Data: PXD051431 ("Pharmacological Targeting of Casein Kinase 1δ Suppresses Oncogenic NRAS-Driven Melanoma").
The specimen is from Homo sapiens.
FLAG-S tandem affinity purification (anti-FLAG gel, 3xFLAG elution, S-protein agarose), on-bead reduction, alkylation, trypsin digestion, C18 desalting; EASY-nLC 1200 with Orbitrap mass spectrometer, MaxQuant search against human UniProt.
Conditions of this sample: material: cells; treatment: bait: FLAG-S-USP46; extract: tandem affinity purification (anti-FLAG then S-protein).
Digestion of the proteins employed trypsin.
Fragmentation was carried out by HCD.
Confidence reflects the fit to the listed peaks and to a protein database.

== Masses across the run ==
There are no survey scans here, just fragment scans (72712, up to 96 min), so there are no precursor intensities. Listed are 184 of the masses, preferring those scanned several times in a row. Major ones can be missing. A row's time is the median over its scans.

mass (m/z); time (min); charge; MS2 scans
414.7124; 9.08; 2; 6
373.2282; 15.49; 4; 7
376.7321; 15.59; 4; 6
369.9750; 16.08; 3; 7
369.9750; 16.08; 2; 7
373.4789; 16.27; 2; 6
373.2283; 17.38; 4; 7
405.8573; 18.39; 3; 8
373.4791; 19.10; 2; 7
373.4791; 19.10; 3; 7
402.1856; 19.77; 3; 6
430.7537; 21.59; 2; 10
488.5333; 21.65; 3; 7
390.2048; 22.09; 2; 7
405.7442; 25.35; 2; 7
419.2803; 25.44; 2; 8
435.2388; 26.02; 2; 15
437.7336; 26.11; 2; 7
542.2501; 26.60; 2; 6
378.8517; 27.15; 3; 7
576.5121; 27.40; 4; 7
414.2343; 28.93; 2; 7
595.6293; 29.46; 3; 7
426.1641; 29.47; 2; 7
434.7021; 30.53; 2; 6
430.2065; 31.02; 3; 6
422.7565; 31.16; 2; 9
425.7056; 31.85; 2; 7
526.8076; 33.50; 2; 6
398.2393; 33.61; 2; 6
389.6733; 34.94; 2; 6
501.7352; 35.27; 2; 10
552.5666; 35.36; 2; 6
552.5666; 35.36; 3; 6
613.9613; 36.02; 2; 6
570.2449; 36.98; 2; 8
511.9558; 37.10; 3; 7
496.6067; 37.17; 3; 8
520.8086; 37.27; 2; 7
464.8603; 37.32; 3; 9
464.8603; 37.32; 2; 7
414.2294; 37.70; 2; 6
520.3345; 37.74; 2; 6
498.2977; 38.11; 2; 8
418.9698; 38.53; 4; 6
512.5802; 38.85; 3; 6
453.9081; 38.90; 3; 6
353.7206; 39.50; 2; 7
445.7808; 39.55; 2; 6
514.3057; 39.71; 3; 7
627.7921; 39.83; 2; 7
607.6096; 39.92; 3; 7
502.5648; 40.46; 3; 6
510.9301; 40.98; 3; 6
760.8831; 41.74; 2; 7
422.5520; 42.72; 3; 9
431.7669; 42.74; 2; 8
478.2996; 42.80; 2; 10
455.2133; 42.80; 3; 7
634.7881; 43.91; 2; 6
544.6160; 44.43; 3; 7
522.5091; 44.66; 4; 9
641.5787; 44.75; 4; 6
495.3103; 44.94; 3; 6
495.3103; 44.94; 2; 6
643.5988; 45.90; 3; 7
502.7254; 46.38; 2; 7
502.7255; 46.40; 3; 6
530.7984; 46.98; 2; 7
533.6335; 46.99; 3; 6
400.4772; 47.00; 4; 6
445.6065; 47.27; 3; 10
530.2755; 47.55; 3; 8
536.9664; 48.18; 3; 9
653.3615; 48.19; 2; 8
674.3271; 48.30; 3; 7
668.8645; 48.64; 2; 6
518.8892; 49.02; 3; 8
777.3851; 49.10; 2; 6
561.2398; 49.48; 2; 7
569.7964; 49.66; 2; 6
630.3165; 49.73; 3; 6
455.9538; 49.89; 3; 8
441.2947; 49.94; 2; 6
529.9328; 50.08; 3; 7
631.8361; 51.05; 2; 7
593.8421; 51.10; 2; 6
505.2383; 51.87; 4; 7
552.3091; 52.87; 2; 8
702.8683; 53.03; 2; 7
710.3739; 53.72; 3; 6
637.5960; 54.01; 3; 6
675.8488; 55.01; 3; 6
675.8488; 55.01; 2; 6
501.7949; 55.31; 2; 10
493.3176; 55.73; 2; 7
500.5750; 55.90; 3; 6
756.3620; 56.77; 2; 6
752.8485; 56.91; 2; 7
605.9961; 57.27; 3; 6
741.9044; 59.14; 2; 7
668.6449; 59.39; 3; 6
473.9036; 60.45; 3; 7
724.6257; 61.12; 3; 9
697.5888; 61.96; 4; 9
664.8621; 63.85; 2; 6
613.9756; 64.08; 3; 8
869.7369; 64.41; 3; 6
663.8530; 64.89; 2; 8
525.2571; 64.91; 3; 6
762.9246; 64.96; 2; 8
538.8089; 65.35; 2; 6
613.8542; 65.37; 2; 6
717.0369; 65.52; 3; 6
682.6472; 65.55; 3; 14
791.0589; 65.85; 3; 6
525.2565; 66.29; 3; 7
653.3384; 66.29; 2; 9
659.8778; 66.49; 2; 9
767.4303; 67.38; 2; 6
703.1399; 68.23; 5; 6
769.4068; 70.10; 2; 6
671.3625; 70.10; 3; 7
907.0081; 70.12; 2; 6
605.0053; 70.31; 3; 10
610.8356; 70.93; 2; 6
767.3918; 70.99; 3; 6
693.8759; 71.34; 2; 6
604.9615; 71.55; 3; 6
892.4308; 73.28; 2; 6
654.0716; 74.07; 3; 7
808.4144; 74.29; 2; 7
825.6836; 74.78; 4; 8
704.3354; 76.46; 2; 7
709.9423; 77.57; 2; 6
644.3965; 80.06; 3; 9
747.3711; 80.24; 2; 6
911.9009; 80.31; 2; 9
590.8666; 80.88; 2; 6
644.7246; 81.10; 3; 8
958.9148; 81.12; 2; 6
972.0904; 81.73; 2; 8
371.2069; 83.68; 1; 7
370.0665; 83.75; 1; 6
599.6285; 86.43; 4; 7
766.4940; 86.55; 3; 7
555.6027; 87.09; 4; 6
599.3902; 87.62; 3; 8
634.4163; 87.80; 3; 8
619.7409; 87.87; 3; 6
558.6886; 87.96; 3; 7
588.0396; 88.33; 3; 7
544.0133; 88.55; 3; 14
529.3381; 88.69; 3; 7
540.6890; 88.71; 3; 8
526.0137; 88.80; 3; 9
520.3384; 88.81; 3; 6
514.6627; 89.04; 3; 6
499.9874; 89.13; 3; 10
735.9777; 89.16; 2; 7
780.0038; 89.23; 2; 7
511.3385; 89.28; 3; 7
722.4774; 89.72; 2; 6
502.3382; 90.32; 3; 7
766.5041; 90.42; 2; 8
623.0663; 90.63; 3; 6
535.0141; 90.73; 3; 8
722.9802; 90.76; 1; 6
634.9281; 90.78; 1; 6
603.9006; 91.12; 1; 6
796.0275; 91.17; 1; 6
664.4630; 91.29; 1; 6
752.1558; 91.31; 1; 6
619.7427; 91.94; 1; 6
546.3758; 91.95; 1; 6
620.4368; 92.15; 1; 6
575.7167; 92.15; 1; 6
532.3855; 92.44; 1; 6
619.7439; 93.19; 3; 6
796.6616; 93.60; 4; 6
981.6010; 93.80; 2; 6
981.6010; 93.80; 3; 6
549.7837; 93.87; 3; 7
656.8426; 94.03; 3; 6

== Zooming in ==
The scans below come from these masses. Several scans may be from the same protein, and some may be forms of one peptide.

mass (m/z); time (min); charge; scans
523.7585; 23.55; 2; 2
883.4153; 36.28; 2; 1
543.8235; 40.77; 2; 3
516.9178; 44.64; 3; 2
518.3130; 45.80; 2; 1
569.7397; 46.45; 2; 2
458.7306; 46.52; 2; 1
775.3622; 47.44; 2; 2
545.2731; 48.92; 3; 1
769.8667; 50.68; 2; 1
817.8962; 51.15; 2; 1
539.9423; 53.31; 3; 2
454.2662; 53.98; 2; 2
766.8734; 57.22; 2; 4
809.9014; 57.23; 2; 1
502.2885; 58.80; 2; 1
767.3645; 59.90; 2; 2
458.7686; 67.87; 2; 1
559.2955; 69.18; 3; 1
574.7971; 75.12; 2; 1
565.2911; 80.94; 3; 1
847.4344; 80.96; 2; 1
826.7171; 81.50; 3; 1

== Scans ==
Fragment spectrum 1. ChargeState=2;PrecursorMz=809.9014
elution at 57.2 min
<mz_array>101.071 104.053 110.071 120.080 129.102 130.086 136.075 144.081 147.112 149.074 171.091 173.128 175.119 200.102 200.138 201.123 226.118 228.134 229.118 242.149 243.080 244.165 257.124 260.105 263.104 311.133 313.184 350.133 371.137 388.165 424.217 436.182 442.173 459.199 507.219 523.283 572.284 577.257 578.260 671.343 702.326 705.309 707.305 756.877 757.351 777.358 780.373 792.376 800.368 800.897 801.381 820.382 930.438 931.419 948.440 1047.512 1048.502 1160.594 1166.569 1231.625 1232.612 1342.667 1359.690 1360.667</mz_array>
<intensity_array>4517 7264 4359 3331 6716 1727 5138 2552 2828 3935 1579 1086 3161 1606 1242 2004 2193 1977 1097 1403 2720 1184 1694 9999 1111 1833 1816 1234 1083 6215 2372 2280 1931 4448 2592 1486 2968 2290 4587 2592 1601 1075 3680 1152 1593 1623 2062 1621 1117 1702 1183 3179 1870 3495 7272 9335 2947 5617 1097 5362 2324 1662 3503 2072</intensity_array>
Likeliest peptide: MQQALVQLQ(+0.98)AAC(+57.02)EK
Chance of being right: 99%
From: Angiomotin (AMOT, Q4VCS5)
Marked peaks: 101.071 Q immonium; 104.053 M immonium; 129.102 y1-H2O; 130.086 y1-NH3; 147.112 y1; 200.102 QA internal; 200.138 VQ-CO internal; 228.134 VQ internal; 242.149 QL internal; 243.080 b2-NH3; 257.124 QQ internal; 260.105 b2; 313.184 QAL internal; 371.137 b3-NH3; 388.165 b3; 436.182 y3; 442.173 b4-NH3; 459.199 b4; 507.219 y4; 572.284 b5; 578.260 y5; 671.343 b6; 707.305 y6; 800.897 precursor-H2O²⁺; 801.381 precursor-NH3²⁺; 820.382 y7; 930.438 y8-H2O; 931.419 y8-NH3; 948.440 y8; 1047.512 y9; 1160.594 y10; 1166.569 b11-NH3; 1231.625 y11; 1342.667 y12-NH3; 1359.690 y12

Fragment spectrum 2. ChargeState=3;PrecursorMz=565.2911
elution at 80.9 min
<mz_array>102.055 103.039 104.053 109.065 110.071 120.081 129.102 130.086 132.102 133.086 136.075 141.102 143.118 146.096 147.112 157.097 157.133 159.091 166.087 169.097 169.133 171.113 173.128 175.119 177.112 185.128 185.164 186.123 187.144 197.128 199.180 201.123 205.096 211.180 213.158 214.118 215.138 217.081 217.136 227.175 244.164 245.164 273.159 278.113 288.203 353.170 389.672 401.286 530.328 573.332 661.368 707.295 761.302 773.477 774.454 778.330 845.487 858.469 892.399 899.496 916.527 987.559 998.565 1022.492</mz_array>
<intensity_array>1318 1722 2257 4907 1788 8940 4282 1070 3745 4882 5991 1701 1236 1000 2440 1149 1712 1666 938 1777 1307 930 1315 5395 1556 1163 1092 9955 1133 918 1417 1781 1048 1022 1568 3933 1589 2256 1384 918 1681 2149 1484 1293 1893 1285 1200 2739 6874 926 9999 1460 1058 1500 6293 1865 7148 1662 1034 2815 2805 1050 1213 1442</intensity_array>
Likeliest peptide: NVSEYNAAALMELLR
Chance of being right: 99%
From: Angiomotin (AMOT, Q4VCS5)
Marked peaks: 102.055 E immonium; 104.053 M immonium; 136.075 Y immonium; 157.133 AL-CO internal; 175.119 y1; 185.128 AL internal; 186.123 a2; 199.180 LL-CO internal; 214.118 b2; 217.081 SE internal; 227.175 LL internal; 278.113 YN internal; 288.203 y2; 401.286 y3; 530.328 y4; 661.368 y5; 707.295 b6; 761.302 b7-NH3; 774.454 y6; 778.330 b7; 845.487 y7; 899.496 y8-NH3; 916.527 y8; 987.559 y9

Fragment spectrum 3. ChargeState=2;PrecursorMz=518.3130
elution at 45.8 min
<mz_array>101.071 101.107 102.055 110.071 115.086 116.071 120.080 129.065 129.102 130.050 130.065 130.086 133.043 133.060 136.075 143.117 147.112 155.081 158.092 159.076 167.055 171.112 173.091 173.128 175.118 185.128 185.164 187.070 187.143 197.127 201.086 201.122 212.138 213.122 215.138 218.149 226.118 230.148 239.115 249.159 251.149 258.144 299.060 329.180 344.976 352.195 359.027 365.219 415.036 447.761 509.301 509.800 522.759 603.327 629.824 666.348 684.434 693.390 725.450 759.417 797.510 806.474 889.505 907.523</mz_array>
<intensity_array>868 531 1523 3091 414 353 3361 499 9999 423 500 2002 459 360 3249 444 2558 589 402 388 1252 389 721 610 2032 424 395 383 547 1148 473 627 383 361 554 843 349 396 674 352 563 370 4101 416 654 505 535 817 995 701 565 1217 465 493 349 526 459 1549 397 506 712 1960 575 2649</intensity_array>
Likeliest peptide: KTISQLFAK
Chance of being right: 99%
From: Angiomotin (AMOT, Q4VCS5)
Marked peaks: 101.071 Q immonium; 101.107 a1; 120.080 F immonium; 129.102 y1-H2O; 130.086 y1-NH3; 147.112 y1; 201.122 y2-NH3; 212.138 b2-H2O; 213.122 b2-NH3; 218.149 y2; 230.148 b2; 329.180 ISQ internal; 365.219 y3; 509.301 precursor-H2O²⁺; 509.800 precursor-NH3²⁺; 693.390 y6; 806.474 y7; 889.505 b8; 907.523 y8

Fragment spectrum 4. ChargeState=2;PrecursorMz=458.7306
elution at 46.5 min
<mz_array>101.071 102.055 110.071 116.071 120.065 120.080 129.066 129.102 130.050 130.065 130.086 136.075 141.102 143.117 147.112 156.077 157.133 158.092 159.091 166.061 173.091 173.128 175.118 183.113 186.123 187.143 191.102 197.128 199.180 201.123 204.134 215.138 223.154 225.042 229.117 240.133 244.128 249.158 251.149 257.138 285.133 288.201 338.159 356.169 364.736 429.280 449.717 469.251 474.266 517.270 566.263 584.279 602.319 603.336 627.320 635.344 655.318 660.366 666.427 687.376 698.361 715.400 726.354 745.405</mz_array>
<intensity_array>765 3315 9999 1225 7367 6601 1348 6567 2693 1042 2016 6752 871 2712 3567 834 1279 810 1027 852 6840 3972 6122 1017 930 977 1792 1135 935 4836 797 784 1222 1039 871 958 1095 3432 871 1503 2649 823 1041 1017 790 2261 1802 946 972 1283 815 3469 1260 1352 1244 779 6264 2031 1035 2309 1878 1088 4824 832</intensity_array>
Likeliest peptide: HFALDAAAT
Chance of being right: 99%
From: Angiomotin (AMOT, Q4VCS5)
Marked peaks: 102.055 y1-H2O; 110.071 H immonium; 120.065 y1; 120.080 F immonium; 173.091 y2-H2O; 191.102 y2; 201.123 LD-CO internal; 229.117 LD internal; 244.128 y3-H2O; 257.138 a2; 285.133 b2; 338.159 b3-H2O; 356.169 b3; 449.717 precursor-H2O²⁺; 469.251 b4; 566.263 b5-H2O; 584.279 b5; 627.320 a6; 655.318 b6; 698.361 a7; 726.354 b7

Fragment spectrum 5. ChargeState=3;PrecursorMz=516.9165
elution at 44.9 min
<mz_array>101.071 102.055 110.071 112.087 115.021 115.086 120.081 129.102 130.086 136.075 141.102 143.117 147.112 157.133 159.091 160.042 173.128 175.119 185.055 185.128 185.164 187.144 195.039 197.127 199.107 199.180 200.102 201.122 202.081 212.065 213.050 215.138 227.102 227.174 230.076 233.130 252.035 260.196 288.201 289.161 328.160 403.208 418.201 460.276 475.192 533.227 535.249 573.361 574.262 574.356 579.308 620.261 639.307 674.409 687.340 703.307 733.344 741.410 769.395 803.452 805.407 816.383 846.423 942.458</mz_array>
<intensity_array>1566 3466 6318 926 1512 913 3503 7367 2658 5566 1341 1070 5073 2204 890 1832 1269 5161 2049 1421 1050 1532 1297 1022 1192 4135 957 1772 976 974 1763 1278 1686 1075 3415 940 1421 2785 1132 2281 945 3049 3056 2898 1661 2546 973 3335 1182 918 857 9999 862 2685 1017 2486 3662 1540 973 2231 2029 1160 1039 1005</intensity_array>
Likeliest peptide: AQQM(+15.99)VEILSDENR
Chance of being right: 99%
From: Angiomotin (AMOT, Q4VCS5)
Marked peaks: 101.071 Q immonium; 102.055 E immonium; 112.087 R-NH3 immonium; 175.119 y1; 200.102 b2; 289.161 y2; 328.160 b3; 418.201 y3; 475.192 b4; 533.227 y4; 574.262 b5; 620.261 y5; 639.307 b6-CH4SO; 703.307 b6; 733.344 y6; 816.383 b7; 846.423 y7
Probably mixed in: DNETLAELK/2 at m/z 516.76, with 147.112 y1; 230.076 b2; 260.196 y2; 460.276 y4; 573.361 y5; 674.409 y6; 803.452 y7

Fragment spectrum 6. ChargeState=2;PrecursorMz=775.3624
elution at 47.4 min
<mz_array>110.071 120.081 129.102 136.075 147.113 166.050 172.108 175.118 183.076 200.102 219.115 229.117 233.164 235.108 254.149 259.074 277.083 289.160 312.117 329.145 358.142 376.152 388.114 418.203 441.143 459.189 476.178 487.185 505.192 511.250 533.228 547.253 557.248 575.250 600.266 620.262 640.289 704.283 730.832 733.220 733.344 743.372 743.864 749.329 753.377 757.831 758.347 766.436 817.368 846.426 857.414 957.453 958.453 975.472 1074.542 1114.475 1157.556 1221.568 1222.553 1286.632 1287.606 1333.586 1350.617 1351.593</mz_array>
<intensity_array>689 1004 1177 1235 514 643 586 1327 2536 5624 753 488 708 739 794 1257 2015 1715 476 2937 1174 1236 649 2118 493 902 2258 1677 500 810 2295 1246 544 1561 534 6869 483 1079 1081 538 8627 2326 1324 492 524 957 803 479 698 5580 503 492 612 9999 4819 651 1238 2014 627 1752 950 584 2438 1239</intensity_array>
Relative to scan 5, this peptide measures about 0.98 Da heavier. Recurring here: that scan's b2, y1, y2, y3, y4, y5, y6 and y7. Moved by the same mass: scan 5's b3 to 329.145, b4 to 476.178, b5 to 575.250, b6 to 704.283, b7 to 817.368.
Likeliest peptide: AQQ(+0.98)M(+15.99)VEILSDENR
Chance of being right: 99%
From: Angiomotin (AMOT, Q4VCS5)
Marked peaks: 172.108 a2; 175.118 y1; 183.076 b2-NH3; 200.102 b2; 229.117 VE internal; 277.083 Q(+0.98)M(+15.99) internal; 289.160 y2; 312.117 b3-NH3; 329.145 b3; 376.152 Q(+0.98)M(+15.99)V internal; 418.203 y3; 476.178 b4; 505.192 Q(+0.98)M(+15.99)VE internal; 511.250 b5-CH4SO; 533.228 y4; 547.253 a5; 575.250 b5; 620.262 y5; 640.289 b6-CH4SO; 704.283 b6; 730.832 y12-H2O²⁺; 733.344 y6; 753.377 b7-CH4SO; 817.368 b7; 846.426 y7; 957.453 y8-H2O; 958.453 y8-NH3; 975.472 y8; 1074.542 y9; 1221.568 y10; 1333.586 y11-NH3; 1350.617 y11

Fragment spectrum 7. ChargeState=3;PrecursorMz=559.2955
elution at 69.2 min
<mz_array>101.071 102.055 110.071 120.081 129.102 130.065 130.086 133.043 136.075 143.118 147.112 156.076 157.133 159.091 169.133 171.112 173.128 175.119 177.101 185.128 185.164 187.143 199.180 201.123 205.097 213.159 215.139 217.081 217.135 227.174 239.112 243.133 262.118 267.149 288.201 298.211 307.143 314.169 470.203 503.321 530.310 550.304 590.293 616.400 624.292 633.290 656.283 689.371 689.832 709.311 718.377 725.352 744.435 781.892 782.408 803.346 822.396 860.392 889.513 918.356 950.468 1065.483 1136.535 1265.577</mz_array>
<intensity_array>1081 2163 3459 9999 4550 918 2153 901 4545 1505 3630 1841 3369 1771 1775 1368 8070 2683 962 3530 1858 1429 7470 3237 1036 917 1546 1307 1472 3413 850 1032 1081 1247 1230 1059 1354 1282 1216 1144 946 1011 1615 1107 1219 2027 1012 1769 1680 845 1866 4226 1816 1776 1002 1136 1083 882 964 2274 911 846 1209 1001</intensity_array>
Likeliest peptide: ILALEADMTKWEQK
Chance of being right: 99%
From: Angiomotin (AMOT, Q4VCS5) (or a close relative)
Marked peaks: 101.071 Q immonium; 102.055 E immonium; 129.102 y1-H2O; 130.086 y1-NH3; 147.112 y1; 159.091 W immonium; 199.180 a2; 227.174 b2; 298.211 b3; 314.169 ALE internal; 590.293 y4; 624.292 y10-H2O²⁺; 633.290 y10²⁺; 689.832 y11²⁺; 718.377 y5; 725.352 y12²⁺; 781.892 y13²⁺; 950.468 y7; 1136.535 y9; 1265.577 y10

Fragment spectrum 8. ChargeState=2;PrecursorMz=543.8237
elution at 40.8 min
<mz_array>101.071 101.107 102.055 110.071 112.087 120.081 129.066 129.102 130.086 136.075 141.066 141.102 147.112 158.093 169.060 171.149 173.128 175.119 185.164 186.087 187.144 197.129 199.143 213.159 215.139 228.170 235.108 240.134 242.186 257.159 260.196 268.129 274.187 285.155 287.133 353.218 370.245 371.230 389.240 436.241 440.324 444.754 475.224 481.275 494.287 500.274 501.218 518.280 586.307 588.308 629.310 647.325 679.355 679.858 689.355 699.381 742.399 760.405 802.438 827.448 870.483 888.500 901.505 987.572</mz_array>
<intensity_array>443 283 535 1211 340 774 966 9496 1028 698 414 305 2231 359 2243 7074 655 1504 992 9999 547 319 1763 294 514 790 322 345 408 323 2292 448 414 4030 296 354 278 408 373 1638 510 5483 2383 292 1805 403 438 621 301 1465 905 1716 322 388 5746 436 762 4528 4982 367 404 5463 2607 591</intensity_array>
Likeliest peptide: VVKLEEELK
Chance of being right: 99%
From: Angiomotin (AMOT, Q4VCS5)
Marked peaks: 101.107 K immonium; 102.055 E immonium; 129.102 y1-H2O; 130.086 y1-NH3; 147.112 y1; 171.149 a2; 199.143 b2; 228.170 VK internal; 242.186 y2-H2O; 260.196 y2; 371.230 y3-H2O; 389.240 y3; 436.241 y7-NH3²⁺; 440.324 b4; 444.754 y7²⁺; 494.287 y8²⁺; 500.274 y4-H2O; 501.218 LEEE internal; 518.280 y4; 629.310 y5-H2O; 647.325 y5; 742.399 y6-H2O; 760.405 y6; 827.448 b7; 870.483 y7-H2O; 888.500 y7; 987.572 y8

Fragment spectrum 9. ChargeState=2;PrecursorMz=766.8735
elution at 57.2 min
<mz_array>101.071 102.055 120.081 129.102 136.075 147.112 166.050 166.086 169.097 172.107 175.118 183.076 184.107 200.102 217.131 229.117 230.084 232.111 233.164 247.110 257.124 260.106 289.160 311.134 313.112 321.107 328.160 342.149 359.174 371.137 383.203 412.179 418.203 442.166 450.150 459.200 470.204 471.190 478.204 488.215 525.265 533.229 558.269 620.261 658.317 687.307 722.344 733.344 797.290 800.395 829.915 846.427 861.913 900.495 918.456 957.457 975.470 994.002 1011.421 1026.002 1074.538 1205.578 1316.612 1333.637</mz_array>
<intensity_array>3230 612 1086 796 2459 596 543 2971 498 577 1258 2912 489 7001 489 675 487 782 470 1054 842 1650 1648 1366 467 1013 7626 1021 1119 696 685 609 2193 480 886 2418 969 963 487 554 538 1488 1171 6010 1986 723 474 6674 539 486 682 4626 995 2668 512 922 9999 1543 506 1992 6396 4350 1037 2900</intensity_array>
Compared with scan 5, this peptide measures about 16.00 Da lighter. Shared peaks include scan 5's b3, y1, y2, y3, y4, y5, y6 and y7. Shifted by that mass: scan 5's b4 to 459.200, b5 to 558.269, b6 to 687.307, b7 to 800.395.
Likeliest peptide: AQQMVEILSDENR
Chance of being right: 99%
From: Angiomotin (AMOT, Q4VCS5)
Marked peaks: 101.071 Q immonium; 102.055 E immonium; 172.107 a2; 175.118 y1; 183.076 b2-NH3; 200.102 b2; 229.117 VE internal; 232.111 QM-CO internal; 257.124 QQ internal; 260.106 QM internal; 289.160 y2; 311.134 b3-NH3; 328.160 b3; 359.174 QMV internal; 418.203 y3; 459.200 b4; 488.215 QMVE internal; 533.229 y4; 558.269 b5; 620.261 y5; 658.317 y11-H2O²⁺; 687.307 b6; 722.344 y12-H2O²⁺; 733.344 y6; 800.395 b7; 846.427 y7; 957.457 y8-H2O; 975.470 y8; 1074.538 y9; 1205.578 y10; 1316.612 y11-NH3; 1333.637 y11

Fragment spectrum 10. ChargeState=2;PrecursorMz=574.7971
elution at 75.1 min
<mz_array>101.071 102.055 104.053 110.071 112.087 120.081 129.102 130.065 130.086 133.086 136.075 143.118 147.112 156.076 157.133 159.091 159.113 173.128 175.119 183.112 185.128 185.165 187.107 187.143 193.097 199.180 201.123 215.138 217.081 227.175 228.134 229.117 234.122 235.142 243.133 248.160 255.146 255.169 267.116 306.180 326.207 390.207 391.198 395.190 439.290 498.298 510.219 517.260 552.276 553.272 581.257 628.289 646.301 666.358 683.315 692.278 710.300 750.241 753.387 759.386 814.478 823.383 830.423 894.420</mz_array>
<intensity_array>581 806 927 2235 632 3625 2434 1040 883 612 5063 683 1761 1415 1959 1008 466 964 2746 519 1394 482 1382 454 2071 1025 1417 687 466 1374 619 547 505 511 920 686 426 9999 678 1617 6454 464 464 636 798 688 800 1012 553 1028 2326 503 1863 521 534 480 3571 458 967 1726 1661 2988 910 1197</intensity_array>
Likeliest peptide: (+27.99)-ILALEADM(+15.99)TK
Chance of being right: 90%
From: Angiomotin (AMOT, Q4VCS5) (or a close relative)
Marked peaks: 102.055 E immonium; 104.053 M immonium; 129.102 y1-H2O; 130.086 y1-NH3; 147.112 y1; 227.175 a2; 248.160 y2; 255.169 b2; 326.207 b3; 395.190 y3; 439.290 b4; 510.219 y4; 517.260 y5-CH4SO; 581.257 y5; 646.301 y6-CH4SO; 710.300 y6; 759.386 y7-CH4SO; 823.383 y7; 830.423 y8-CH4SO; 894.420 y8

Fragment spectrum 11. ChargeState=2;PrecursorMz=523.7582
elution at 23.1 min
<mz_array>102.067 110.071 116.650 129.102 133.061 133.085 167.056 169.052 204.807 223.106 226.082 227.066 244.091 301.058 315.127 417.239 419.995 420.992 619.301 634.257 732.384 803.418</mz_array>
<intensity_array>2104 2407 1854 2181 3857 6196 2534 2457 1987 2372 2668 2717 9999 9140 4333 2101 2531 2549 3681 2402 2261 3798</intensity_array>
Likeliest peptide: DQALSN(+0.98)AQAK
Chance of being right: 80%
Other candidates: DQALSNAQ(+0.98)AK - 5%
Positional isomers that this scan does not fully resolve.
From: Angiomotin (AMOT, Q4VCS5)
Marked peaks (top candidate): 129.102 y1-H2O; 226.082 b2-H2O; 227.066 b2-NH3; 244.091 b2; 315.127 b3; 417.239 y4; 619.301 y6; 732.384 y7; 803.418 y8

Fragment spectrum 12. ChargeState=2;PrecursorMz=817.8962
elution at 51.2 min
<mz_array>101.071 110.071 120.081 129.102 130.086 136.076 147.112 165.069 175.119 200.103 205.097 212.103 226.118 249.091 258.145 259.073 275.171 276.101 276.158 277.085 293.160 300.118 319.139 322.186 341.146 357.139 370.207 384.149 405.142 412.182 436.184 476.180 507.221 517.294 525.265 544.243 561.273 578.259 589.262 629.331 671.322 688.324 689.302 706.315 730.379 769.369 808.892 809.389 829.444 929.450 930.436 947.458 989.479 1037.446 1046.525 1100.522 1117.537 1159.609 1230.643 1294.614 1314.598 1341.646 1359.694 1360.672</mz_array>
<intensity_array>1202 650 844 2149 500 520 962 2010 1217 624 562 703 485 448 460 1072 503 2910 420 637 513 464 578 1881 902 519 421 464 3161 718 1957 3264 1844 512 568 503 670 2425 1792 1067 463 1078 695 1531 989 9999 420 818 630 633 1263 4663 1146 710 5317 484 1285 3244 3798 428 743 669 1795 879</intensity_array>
Relative to scan 1, the neutral mass is about 15.99 Da heavier. Recurring here: scan 1's y1, y3, y4, y5 and y12. Shifted by that mass: scan 1's b2 to 276.101.
Likeliest peptide: M(+15.99)QQ(+0.98)ALVQLQAAC(+57.02)EK
Chance of being right: 95%
From: Angiomotin (AMOT, Q4VCS5)
Marked peaks: 101.071 Q immonium; 129.102 y1-H2O; 130.086 y1-NH3; 147.112 y1; 200.103 QA internal; 212.103 b2-CH4SO; 258.145 y2-H2O; 259.073 b2-NH3; 276.101 b2; 341.146 b3-CH4SO; 370.207 QLQ internal; 405.142 b3; 412.182 b4-CH4SO; 436.184 y3; 476.180 b4; 507.221 y4; 525.265 b5-CH4SO; 578.259 y5; 589.262 b5; 706.315 y6; 808.892 precursor-H2O²⁺; 929.450 y8-H2O; 930.436 y8-NH3; 947.458 y8; 1046.525 y9; 1159.609 y10; 1230.643 y11; 1359.694 y12

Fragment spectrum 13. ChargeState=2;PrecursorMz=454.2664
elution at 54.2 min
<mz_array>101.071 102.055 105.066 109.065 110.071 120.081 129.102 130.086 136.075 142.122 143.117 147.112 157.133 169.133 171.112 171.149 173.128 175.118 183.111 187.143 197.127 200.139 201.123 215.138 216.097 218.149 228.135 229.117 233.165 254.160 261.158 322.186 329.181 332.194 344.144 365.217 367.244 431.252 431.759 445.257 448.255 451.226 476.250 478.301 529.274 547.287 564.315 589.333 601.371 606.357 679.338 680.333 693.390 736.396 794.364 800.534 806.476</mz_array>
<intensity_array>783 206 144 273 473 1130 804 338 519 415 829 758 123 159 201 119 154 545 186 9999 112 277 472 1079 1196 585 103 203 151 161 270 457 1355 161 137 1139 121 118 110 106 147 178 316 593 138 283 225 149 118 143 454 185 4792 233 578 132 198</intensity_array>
Against scan 3, this peptide measures about 128.09 Da lighter. Recurring here: that scan's y1, y2, y3, y6 and y7.
Likeliest peptide: TISQLFAK
Chance of being right: 99%
From: Angiomotin (AMOT, Q4VCS5)
Marked peaks: 101.071 Q immonium; 120.081 F immonium; 129.102 y1-H2O; 130.086 y1-NH3; 147.112 y1; 187.143 a2; 197.127 b2-H2O; 200.139 y2-H2O; 201.123 y2-NH3; 215.138 b2; 216.097 SQ internal; 218.149 y2; 233.165 LF-CO internal; 261.158 LF internal; 329.181 ISQ internal; 332.194 LFA internal; 365.217 y3; 445.257 precursor-H2O²⁺; 476.250 SQLF internal; 478.301 y4; 589.333 y5-NH3; 606.357 y5; 693.390 y6; 806.476 y7

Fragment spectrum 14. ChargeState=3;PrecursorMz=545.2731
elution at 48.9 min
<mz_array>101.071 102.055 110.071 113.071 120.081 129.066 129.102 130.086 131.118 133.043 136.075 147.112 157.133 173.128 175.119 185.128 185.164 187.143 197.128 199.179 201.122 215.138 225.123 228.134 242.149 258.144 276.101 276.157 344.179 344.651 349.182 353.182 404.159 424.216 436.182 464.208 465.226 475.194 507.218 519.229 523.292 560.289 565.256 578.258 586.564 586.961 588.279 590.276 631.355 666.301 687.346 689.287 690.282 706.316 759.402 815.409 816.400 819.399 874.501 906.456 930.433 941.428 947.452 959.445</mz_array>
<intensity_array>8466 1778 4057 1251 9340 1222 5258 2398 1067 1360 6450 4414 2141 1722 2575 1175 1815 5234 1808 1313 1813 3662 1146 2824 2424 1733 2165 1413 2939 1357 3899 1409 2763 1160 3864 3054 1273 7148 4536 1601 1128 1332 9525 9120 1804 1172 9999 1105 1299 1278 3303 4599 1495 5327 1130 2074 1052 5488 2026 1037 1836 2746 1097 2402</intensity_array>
Relative to scan 12, the neutral mass is about 0.98 Da lighter. The peaks in common include that scan's b2, y1, y3, y4, y5, y6 and y8. Shifted by that mass: scan 12's b3 to 404.159, b4 to 475.194, b5 to 588.279.
Likeliest peptide: M(+15.99)QQALVQLQAAC(+57.02)EK
Chance of being right: 99%
From: Angiomotin (AMOT, Q4VCS5)
Marked peaks: 101.071 Q immonium; 102.055 E immonium; 129.102 y1-H2O; 130.086 y1-NH3; 133.043 C(cam) immonium; 147.112 y1; 258.144 y2-H2O; 276.101 b2; 276.157 y2; 344.651 y6-H2O²⁺; 404.159 b3; 436.182 y3; 465.226 y8-H2O²⁺; 475.194 b4; 507.218 y4; 578.258 y5; 588.279 b5; 687.346 b6; 689.287 y6-NH3; 706.316 y6; 815.409 b7; 819.399 y7; 930.433 y8-NH3; 947.452 y8

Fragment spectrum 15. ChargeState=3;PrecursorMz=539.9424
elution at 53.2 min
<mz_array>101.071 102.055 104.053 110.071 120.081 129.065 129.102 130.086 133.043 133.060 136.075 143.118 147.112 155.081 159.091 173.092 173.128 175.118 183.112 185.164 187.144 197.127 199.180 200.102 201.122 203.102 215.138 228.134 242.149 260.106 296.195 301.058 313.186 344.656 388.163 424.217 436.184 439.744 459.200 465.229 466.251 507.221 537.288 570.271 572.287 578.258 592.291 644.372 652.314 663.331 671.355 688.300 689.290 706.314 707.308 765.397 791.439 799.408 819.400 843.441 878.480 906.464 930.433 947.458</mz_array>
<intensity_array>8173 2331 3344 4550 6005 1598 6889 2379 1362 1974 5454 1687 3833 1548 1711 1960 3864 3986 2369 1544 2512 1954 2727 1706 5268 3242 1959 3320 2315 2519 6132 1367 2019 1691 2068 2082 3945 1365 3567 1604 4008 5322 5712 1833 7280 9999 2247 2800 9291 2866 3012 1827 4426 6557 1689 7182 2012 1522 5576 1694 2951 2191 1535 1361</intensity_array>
Compared with scan 1, the neutral mass is about 0.98 Da lighter. Recurring here: scan 1's b3, b4, b5, b6, y1, y3, y4 and y5. Shifted by that mass: that scan's y6 to 706.314, y7 to 819.400, y8 to 947.458.
Likeliest peptide: MQQALVQLQAAC(+57.02)EK
Chance of being right: 99%
From: Angiomotin (AMOT, Q4VCS5)
Marked peaks: 101.071 Q immonium; 102.055 E immonium; 104.053 M immonium; 129.102 y1-H2O; 130.086 y1-NH3; 133.043 C(cam) immonium; 147.112 y1; 260.106 b2; 313.186 QAL internal; 344.656 y6-H2O²⁺; 388.163 b3; 436.184 y3; 459.200 b4; 465.229 y8-H2O²⁺; 507.221 y4; 572.287 b5; 578.258 y5; 671.355 b6; 688.300 y6-H2O; 689.290 y6-NH3; 706.314 y6; 799.408 b7; 819.400 y7; 930.433 y8-NH3; 947.458 y8

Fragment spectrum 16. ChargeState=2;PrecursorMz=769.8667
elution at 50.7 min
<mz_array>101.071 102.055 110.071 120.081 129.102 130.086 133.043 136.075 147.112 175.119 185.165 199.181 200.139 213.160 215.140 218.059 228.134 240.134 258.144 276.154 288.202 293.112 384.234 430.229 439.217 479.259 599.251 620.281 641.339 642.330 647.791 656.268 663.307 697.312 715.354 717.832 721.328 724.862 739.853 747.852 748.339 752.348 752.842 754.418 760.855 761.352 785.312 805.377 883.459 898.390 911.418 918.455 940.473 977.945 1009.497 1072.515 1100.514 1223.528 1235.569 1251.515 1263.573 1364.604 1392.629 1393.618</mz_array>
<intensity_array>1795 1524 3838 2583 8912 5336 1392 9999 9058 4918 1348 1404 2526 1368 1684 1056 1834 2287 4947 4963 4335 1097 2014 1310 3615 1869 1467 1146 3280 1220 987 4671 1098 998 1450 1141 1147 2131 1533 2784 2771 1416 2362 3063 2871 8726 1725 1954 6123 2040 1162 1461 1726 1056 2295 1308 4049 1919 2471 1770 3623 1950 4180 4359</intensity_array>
Likeliest peptide: NLRQELEGC(+57.02)YEK
Chance of being right: 99%
From: Angiomotin (AMOT, Q4VCS5)
Marked peaks: 101.071 Q immonium; 102.055 E immonium; 129.102 y1-H2O; 130.086 y1-NH3; 133.043 C(cam) immonium; 136.075 Y immonium; 147.112 y1; 200.139 a2; 218.059 GC(+57.02) internal; 228.134 b2; 258.144 y2-H2O; 276.154 y2; 293.112 YE internal; 384.234 b3; 439.217 y3; 599.251 y4; 641.339 b5; 647.791 y10-NH3²⁺; 656.268 y5; 754.418 b6; 760.855 precursor-H2O²⁺; 761.352 precursor-NH3²⁺; 785.312 y6; 883.459 b7; 898.390 y7; 940.473 b8; 1072.515 a9; 1100.514 b9; 1263.573 b10; 1392.629 b11

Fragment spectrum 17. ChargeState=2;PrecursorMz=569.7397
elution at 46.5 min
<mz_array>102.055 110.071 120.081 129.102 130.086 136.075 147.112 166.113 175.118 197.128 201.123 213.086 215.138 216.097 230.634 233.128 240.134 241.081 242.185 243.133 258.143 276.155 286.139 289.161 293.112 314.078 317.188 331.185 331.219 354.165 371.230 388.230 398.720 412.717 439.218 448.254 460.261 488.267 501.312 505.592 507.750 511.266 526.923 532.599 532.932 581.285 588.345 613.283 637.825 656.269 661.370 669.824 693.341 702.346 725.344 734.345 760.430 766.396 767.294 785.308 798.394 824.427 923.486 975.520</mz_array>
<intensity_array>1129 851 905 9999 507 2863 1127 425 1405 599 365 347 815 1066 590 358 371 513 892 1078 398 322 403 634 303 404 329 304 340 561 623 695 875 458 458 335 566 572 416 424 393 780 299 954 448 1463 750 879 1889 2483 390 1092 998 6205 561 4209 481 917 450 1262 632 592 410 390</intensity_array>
Against scan 16, this peptide measures about 400.25 Da lighter. The peaks in common include that scan's y1, y2, y3, y5 and y6. Shifted by that mass: that scan's b5 to 241.081 (b2 here), b6 to 354.165 (b3 here).
Likeliest peptide: (-17.03)-QELEGC(+57.02)YEK
Chance of being right: 99%
From: Angiomotin (AMOT, Q4VCS5)
Marked peaks: 102.055 E immonium; 129.102 y1-H2O; 130.086 y1-NH3; 136.075 Y immonium; 147.112 y1; 213.086 a2; 241.081 b2; 258.143 y2-H2O; 276.155 y2; 354.165 b3; 439.218 y3; 656.269 y5; 767.294 y6-H2O; 785.308 y6

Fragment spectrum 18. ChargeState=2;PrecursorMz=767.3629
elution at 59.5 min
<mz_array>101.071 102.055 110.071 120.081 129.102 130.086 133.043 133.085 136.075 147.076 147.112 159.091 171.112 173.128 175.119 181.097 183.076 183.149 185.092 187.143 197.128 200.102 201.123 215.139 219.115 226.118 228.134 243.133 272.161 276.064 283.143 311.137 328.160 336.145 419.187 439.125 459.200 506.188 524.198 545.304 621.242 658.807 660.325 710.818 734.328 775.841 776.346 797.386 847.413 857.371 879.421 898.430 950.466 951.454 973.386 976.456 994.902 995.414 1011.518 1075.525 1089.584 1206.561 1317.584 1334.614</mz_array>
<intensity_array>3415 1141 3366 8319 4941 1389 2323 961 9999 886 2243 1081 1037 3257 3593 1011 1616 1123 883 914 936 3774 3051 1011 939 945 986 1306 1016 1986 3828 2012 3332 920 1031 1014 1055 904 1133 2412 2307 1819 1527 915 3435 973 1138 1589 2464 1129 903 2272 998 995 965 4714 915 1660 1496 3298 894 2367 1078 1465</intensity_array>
Relative to scan 9, the neutral mass is about 0.98 Da heavier. Recurring here: scan 9's b2, b3, b4 and y1. Shifted by that mass: that scan's y3 to 419.187, y5 to 621.242, y6 to 734.328, y7 to 847.413, y8 to 976.456.
Likeliest peptide: AQQMVEILSDEN(+0.98)R
Chance of being right: 98%
From: Angiomotin (AMOT, Q4VCS5)
Marked peaks: 101.071 Q immonium; 102.055 E immonium; 175.119 y1; 183.076 b2-NH3; 200.102 b2; 311.137 b3-NH3; 328.160 b3; 419.187 y3; 459.200 b4; 621.242 y5; 658.807 y11-H2O²⁺; 734.328 y6; 847.413 y7; 976.456 y8; 1075.525 y9; 1206.561 y10; 1317.584 y11-NH3; 1334.614 y11

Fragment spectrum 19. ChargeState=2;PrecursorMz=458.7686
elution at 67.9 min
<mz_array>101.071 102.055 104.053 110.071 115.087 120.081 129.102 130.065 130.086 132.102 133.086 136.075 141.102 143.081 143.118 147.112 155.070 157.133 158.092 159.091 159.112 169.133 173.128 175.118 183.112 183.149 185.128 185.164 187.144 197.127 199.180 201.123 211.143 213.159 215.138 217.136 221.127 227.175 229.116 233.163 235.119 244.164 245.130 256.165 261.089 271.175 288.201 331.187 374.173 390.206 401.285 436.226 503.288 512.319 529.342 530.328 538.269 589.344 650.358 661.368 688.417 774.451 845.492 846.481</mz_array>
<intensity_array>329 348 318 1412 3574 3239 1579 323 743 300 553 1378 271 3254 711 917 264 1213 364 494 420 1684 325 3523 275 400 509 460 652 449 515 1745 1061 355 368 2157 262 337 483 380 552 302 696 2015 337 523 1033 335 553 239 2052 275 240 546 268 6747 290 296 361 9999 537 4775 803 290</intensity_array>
Relative to scan 2, this peptide measures about 777.33 Da lighter. The peaks in common include that scan's y1, y2, y3, y4, y5, y6 and y7.
Likeliest peptide: AALMELLR
Chance of being right: 99%
From: Angiomotin (AMOT, Q4VCS5)
Marked peaks: 102.055 E immonium; 104.053 M immonium; 115.087 a2; 143.081 b2; 157.133 AL-CO internal; 158.092 y1-NH3; 175.118 y1; 185.128 AL internal; 199.180 LL-CO internal; 217.136 LM-CO internal; 227.175 LL internal; 245.130 LM internal; 256.165 b3; 261.089 ME internal; 271.175 y2-NH3; 288.201 y2; 331.187 y5²⁺; 374.173 LME internal; 401.285 y3; 512.319 y4-H2O; 530.328 y4; 661.368 y5; 774.451 y6; 845.492 y7

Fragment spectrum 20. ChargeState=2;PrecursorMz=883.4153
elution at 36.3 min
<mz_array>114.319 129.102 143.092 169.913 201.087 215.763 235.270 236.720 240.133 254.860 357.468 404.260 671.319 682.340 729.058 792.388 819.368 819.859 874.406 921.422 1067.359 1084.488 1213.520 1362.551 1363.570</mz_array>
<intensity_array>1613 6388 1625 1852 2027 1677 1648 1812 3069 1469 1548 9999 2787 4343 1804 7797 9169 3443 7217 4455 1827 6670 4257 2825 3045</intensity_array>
Likeliest peptide: (-17.03)-QLAEKEYEGSEDTRK
Chance of being right: 90%
From: Angiomotin (AMOT, Q4VCS5)
Marked peaks: 129.102 y1-H2O; 201.087 AE internal; 404.260 y3; 671.319 y11²⁺; 682.340 b6; 792.388 y7; 874.406 precursor-H2O²⁺; 921.422 y8; 1084.488 y9; 1213.520 y10; 1362.551 b12

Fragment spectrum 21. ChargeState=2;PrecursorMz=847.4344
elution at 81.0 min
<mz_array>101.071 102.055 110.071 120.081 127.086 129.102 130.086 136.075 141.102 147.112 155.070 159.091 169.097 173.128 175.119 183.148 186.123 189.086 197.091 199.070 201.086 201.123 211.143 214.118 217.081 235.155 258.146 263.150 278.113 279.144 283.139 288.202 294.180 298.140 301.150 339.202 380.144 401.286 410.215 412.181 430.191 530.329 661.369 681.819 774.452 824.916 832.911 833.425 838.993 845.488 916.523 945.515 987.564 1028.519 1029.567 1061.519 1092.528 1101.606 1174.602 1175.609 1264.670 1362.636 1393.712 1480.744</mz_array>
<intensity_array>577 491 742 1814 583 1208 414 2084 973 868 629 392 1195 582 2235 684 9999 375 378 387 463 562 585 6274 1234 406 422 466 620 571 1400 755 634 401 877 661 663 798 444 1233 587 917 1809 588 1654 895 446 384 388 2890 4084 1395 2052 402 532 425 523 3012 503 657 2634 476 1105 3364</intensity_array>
The same neutral mass as scan 2, at another charge and at about the same time. Recurring here: that scan's y2, y3, y4, y5, y6, y7, y8 and y9.
Likeliest peptide: NVSEYNAAALMELLR
Chance of being right: 99%
From: Angiomotin (AMOT, Q4VCS5)
Marked peaks: 102.055 E immonium; 136.075 Y immonium; 175.119 y1; 186.123 a2; 189.086 SE-CO internal; 197.091 b2-NH3; 199.070 SE-H2O internal; 214.118 b2; 217.081 SE internal; 278.113 YN internal; 283.139 b3-H2O; 288.202 y2; 301.150 b3; 380.144 SEY internal; 401.286 y3; 412.181 b4-H2O; 430.191 b4; 530.329 y4; 661.369 y5; 774.452 y6; 845.488 y7; 916.523 y8; 987.564 y9; 1101.606 y10; 1264.670 y11; 1393.712 y12; 1480.744 y13

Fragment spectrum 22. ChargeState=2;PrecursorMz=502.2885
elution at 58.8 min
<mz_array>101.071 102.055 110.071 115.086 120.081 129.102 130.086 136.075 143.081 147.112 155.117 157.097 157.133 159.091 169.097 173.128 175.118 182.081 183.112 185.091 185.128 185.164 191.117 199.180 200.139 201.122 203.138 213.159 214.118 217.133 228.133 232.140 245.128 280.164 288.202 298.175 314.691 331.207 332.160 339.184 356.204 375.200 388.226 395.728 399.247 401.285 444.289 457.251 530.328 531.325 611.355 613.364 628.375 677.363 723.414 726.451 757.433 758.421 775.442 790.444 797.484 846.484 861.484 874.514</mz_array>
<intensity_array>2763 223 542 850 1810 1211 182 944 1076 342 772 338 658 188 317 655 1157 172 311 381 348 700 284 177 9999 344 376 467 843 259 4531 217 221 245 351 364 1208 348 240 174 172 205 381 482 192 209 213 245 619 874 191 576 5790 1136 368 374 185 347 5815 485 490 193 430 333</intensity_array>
Compared with scan 19, this peptide measures about 87.04 Da heavier. Shared peaks include that scan's b2, y1, y2, y3 and y4. Shifted by that mass: that scan's y6 to 861.484 (y7 here).
Likeliest peptide: AAALM(+15.99)ELLR
Chance of being right: 90%
From: Angiomotin (AMOT, Q4VCS5)
Marked peaks: 102.055 E immonium; 115.086 a2; 143.081 b2; 175.118 y1; 214.118 b3; 288.202 y2; 339.184 y5²⁺; 395.728 y6²⁺; 401.285 y3; 530.328 y4; 613.364 y5-CH4SO; 677.363 y5; 726.451 y6-CH4SO; 790.444 y6; 797.484 y7-CH4SO; 861.484 y7

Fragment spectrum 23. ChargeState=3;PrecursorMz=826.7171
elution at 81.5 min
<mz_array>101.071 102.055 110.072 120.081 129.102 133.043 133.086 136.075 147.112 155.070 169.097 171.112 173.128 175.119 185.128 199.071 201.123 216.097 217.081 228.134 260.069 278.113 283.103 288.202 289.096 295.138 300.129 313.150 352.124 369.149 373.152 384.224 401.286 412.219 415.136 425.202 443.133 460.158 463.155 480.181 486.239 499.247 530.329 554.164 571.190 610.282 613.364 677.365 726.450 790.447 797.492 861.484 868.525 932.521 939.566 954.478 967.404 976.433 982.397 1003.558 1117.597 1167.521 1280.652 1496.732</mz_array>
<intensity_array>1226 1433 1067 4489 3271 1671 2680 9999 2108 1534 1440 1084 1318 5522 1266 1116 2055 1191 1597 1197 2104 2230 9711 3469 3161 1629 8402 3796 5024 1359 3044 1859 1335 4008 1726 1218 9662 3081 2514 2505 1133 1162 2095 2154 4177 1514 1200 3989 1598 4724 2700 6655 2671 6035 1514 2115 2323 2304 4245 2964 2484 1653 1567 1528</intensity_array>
Compared with scan 22, the neutral mass is about 1474.57 Da heavier. Shared peaks include that scan's y1, y2, y3, y4, y5, y6 and y7.
Likeliest peptide: (-17.03)-QGNC(+57.02)QPTNVSEYNAAALM(+15.99)ELLR
Chance of being right: 99%
From: Angiomotin (AMOT, Q4VCS5)
Marked peaks: 101.071 Q immonium; 102.055 E immonium; 133.043 C(cam) immonium; 136.075 Y immonium; 175.119 y1; 185.128 AL internal; 199.071 SE-H2O internal; 216.097 TN internal; 217.081 SE internal; 278.113 YN internal; 283.103 b3; 288.202 y2; 289.096 C(+57.02)Q internal; 295.138 PTN-H2O internal; 313.150 PTN internal; 401.286 y3; 412.219 PTNV internal; 415.136 a4; 443.133 b4; 460.158 GNC(+57.02)Q internal; 499.247 PTNVS internal; 530.329 y4; 554.164 b5-NH3; 571.190 b5; 613.364 y5-CH4SO; 677.365 y5; 726.450 y6-CH4SO; 790.447 y6; 861.484 y7; 868.525 y8-CH4SO; 932.521 y8; 939.566 y9-CH4SO; 954.478 y17²⁺; 982.397 b9; 1003.558 y9; 1117.597 y10; 1280.652 y11; 1496.732 y13

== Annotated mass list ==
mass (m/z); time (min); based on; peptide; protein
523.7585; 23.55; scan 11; DQALSN(+0.98)AQAK (site uncertain); AMOT
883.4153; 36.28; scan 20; (-17.03)-QLAEKEYEGSEDTRK; AMOT
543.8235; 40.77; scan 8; VVKLEEELK; AMOT
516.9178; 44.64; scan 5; AQQM(+15.99)VEILSDENR; AMOT
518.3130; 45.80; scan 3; KTISQLFAK; AMOT
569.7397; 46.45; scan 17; (-17.03)-QELEGC(+57.02)YEK; AMOT
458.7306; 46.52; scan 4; HFALDAAAT; AMOT
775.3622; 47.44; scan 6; AQQ(+0.98)M(+15.99)VEILSDENR; AMOT
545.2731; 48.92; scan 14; M(+15.99)QQALVQLQAAC(+57.02)EK; AMOT
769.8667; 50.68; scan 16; NLRQELEGC(+57.02)YEK; AMOT
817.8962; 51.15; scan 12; M(+15.99)QQ(+0.98)ALVQLQAAC(+57.02)EK; AMOT
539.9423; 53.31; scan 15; MQQALVQLQAAC(+57.02)EK; AMOT
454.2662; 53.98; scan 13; TISQLFAK; AMOT
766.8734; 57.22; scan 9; AQQMVEILSDENR; AMOT
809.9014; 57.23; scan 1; MQQALVQLQ(+0.98)AAC(+57.02)EK; AMOT
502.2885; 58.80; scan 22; AAALM(+15.99)ELLR; AMOT
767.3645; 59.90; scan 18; AQQMVEILSDEN(+0.98)R; AMOT
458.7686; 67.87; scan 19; AALMELLR; AMOT
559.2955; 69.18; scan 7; ILALEADMTKWEQK; AMOT (or a close relative)
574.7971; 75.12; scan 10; (+27.99)-ILALEADM(+15.99)TK; AMOT (or a close relative)
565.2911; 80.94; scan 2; NVSEYNAAALMELLR; AMOT
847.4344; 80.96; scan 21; NVSEYNAAALMELLR; AMOT
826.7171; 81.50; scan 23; (-17.03)-QGNC(+57.02)QPTNVSEYNAAALM(+15.99)ELLR; AMOT

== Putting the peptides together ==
- Scans 1, 2, 3, 4, 5, 6, 7, 8, 9, 10, 11, 12, 13, 14, 15, 16, 17, 18, 19, 20, 21, 22 and 23: 16 peptides of Angiomotin (AMOT, Q4VCS5). These scans cover residues 434-458, 521-543, 576-594, 606-619, 644-665, 671-684 and 693-701 of its 1084 residues. 2 of the peptides could also come from a close relative.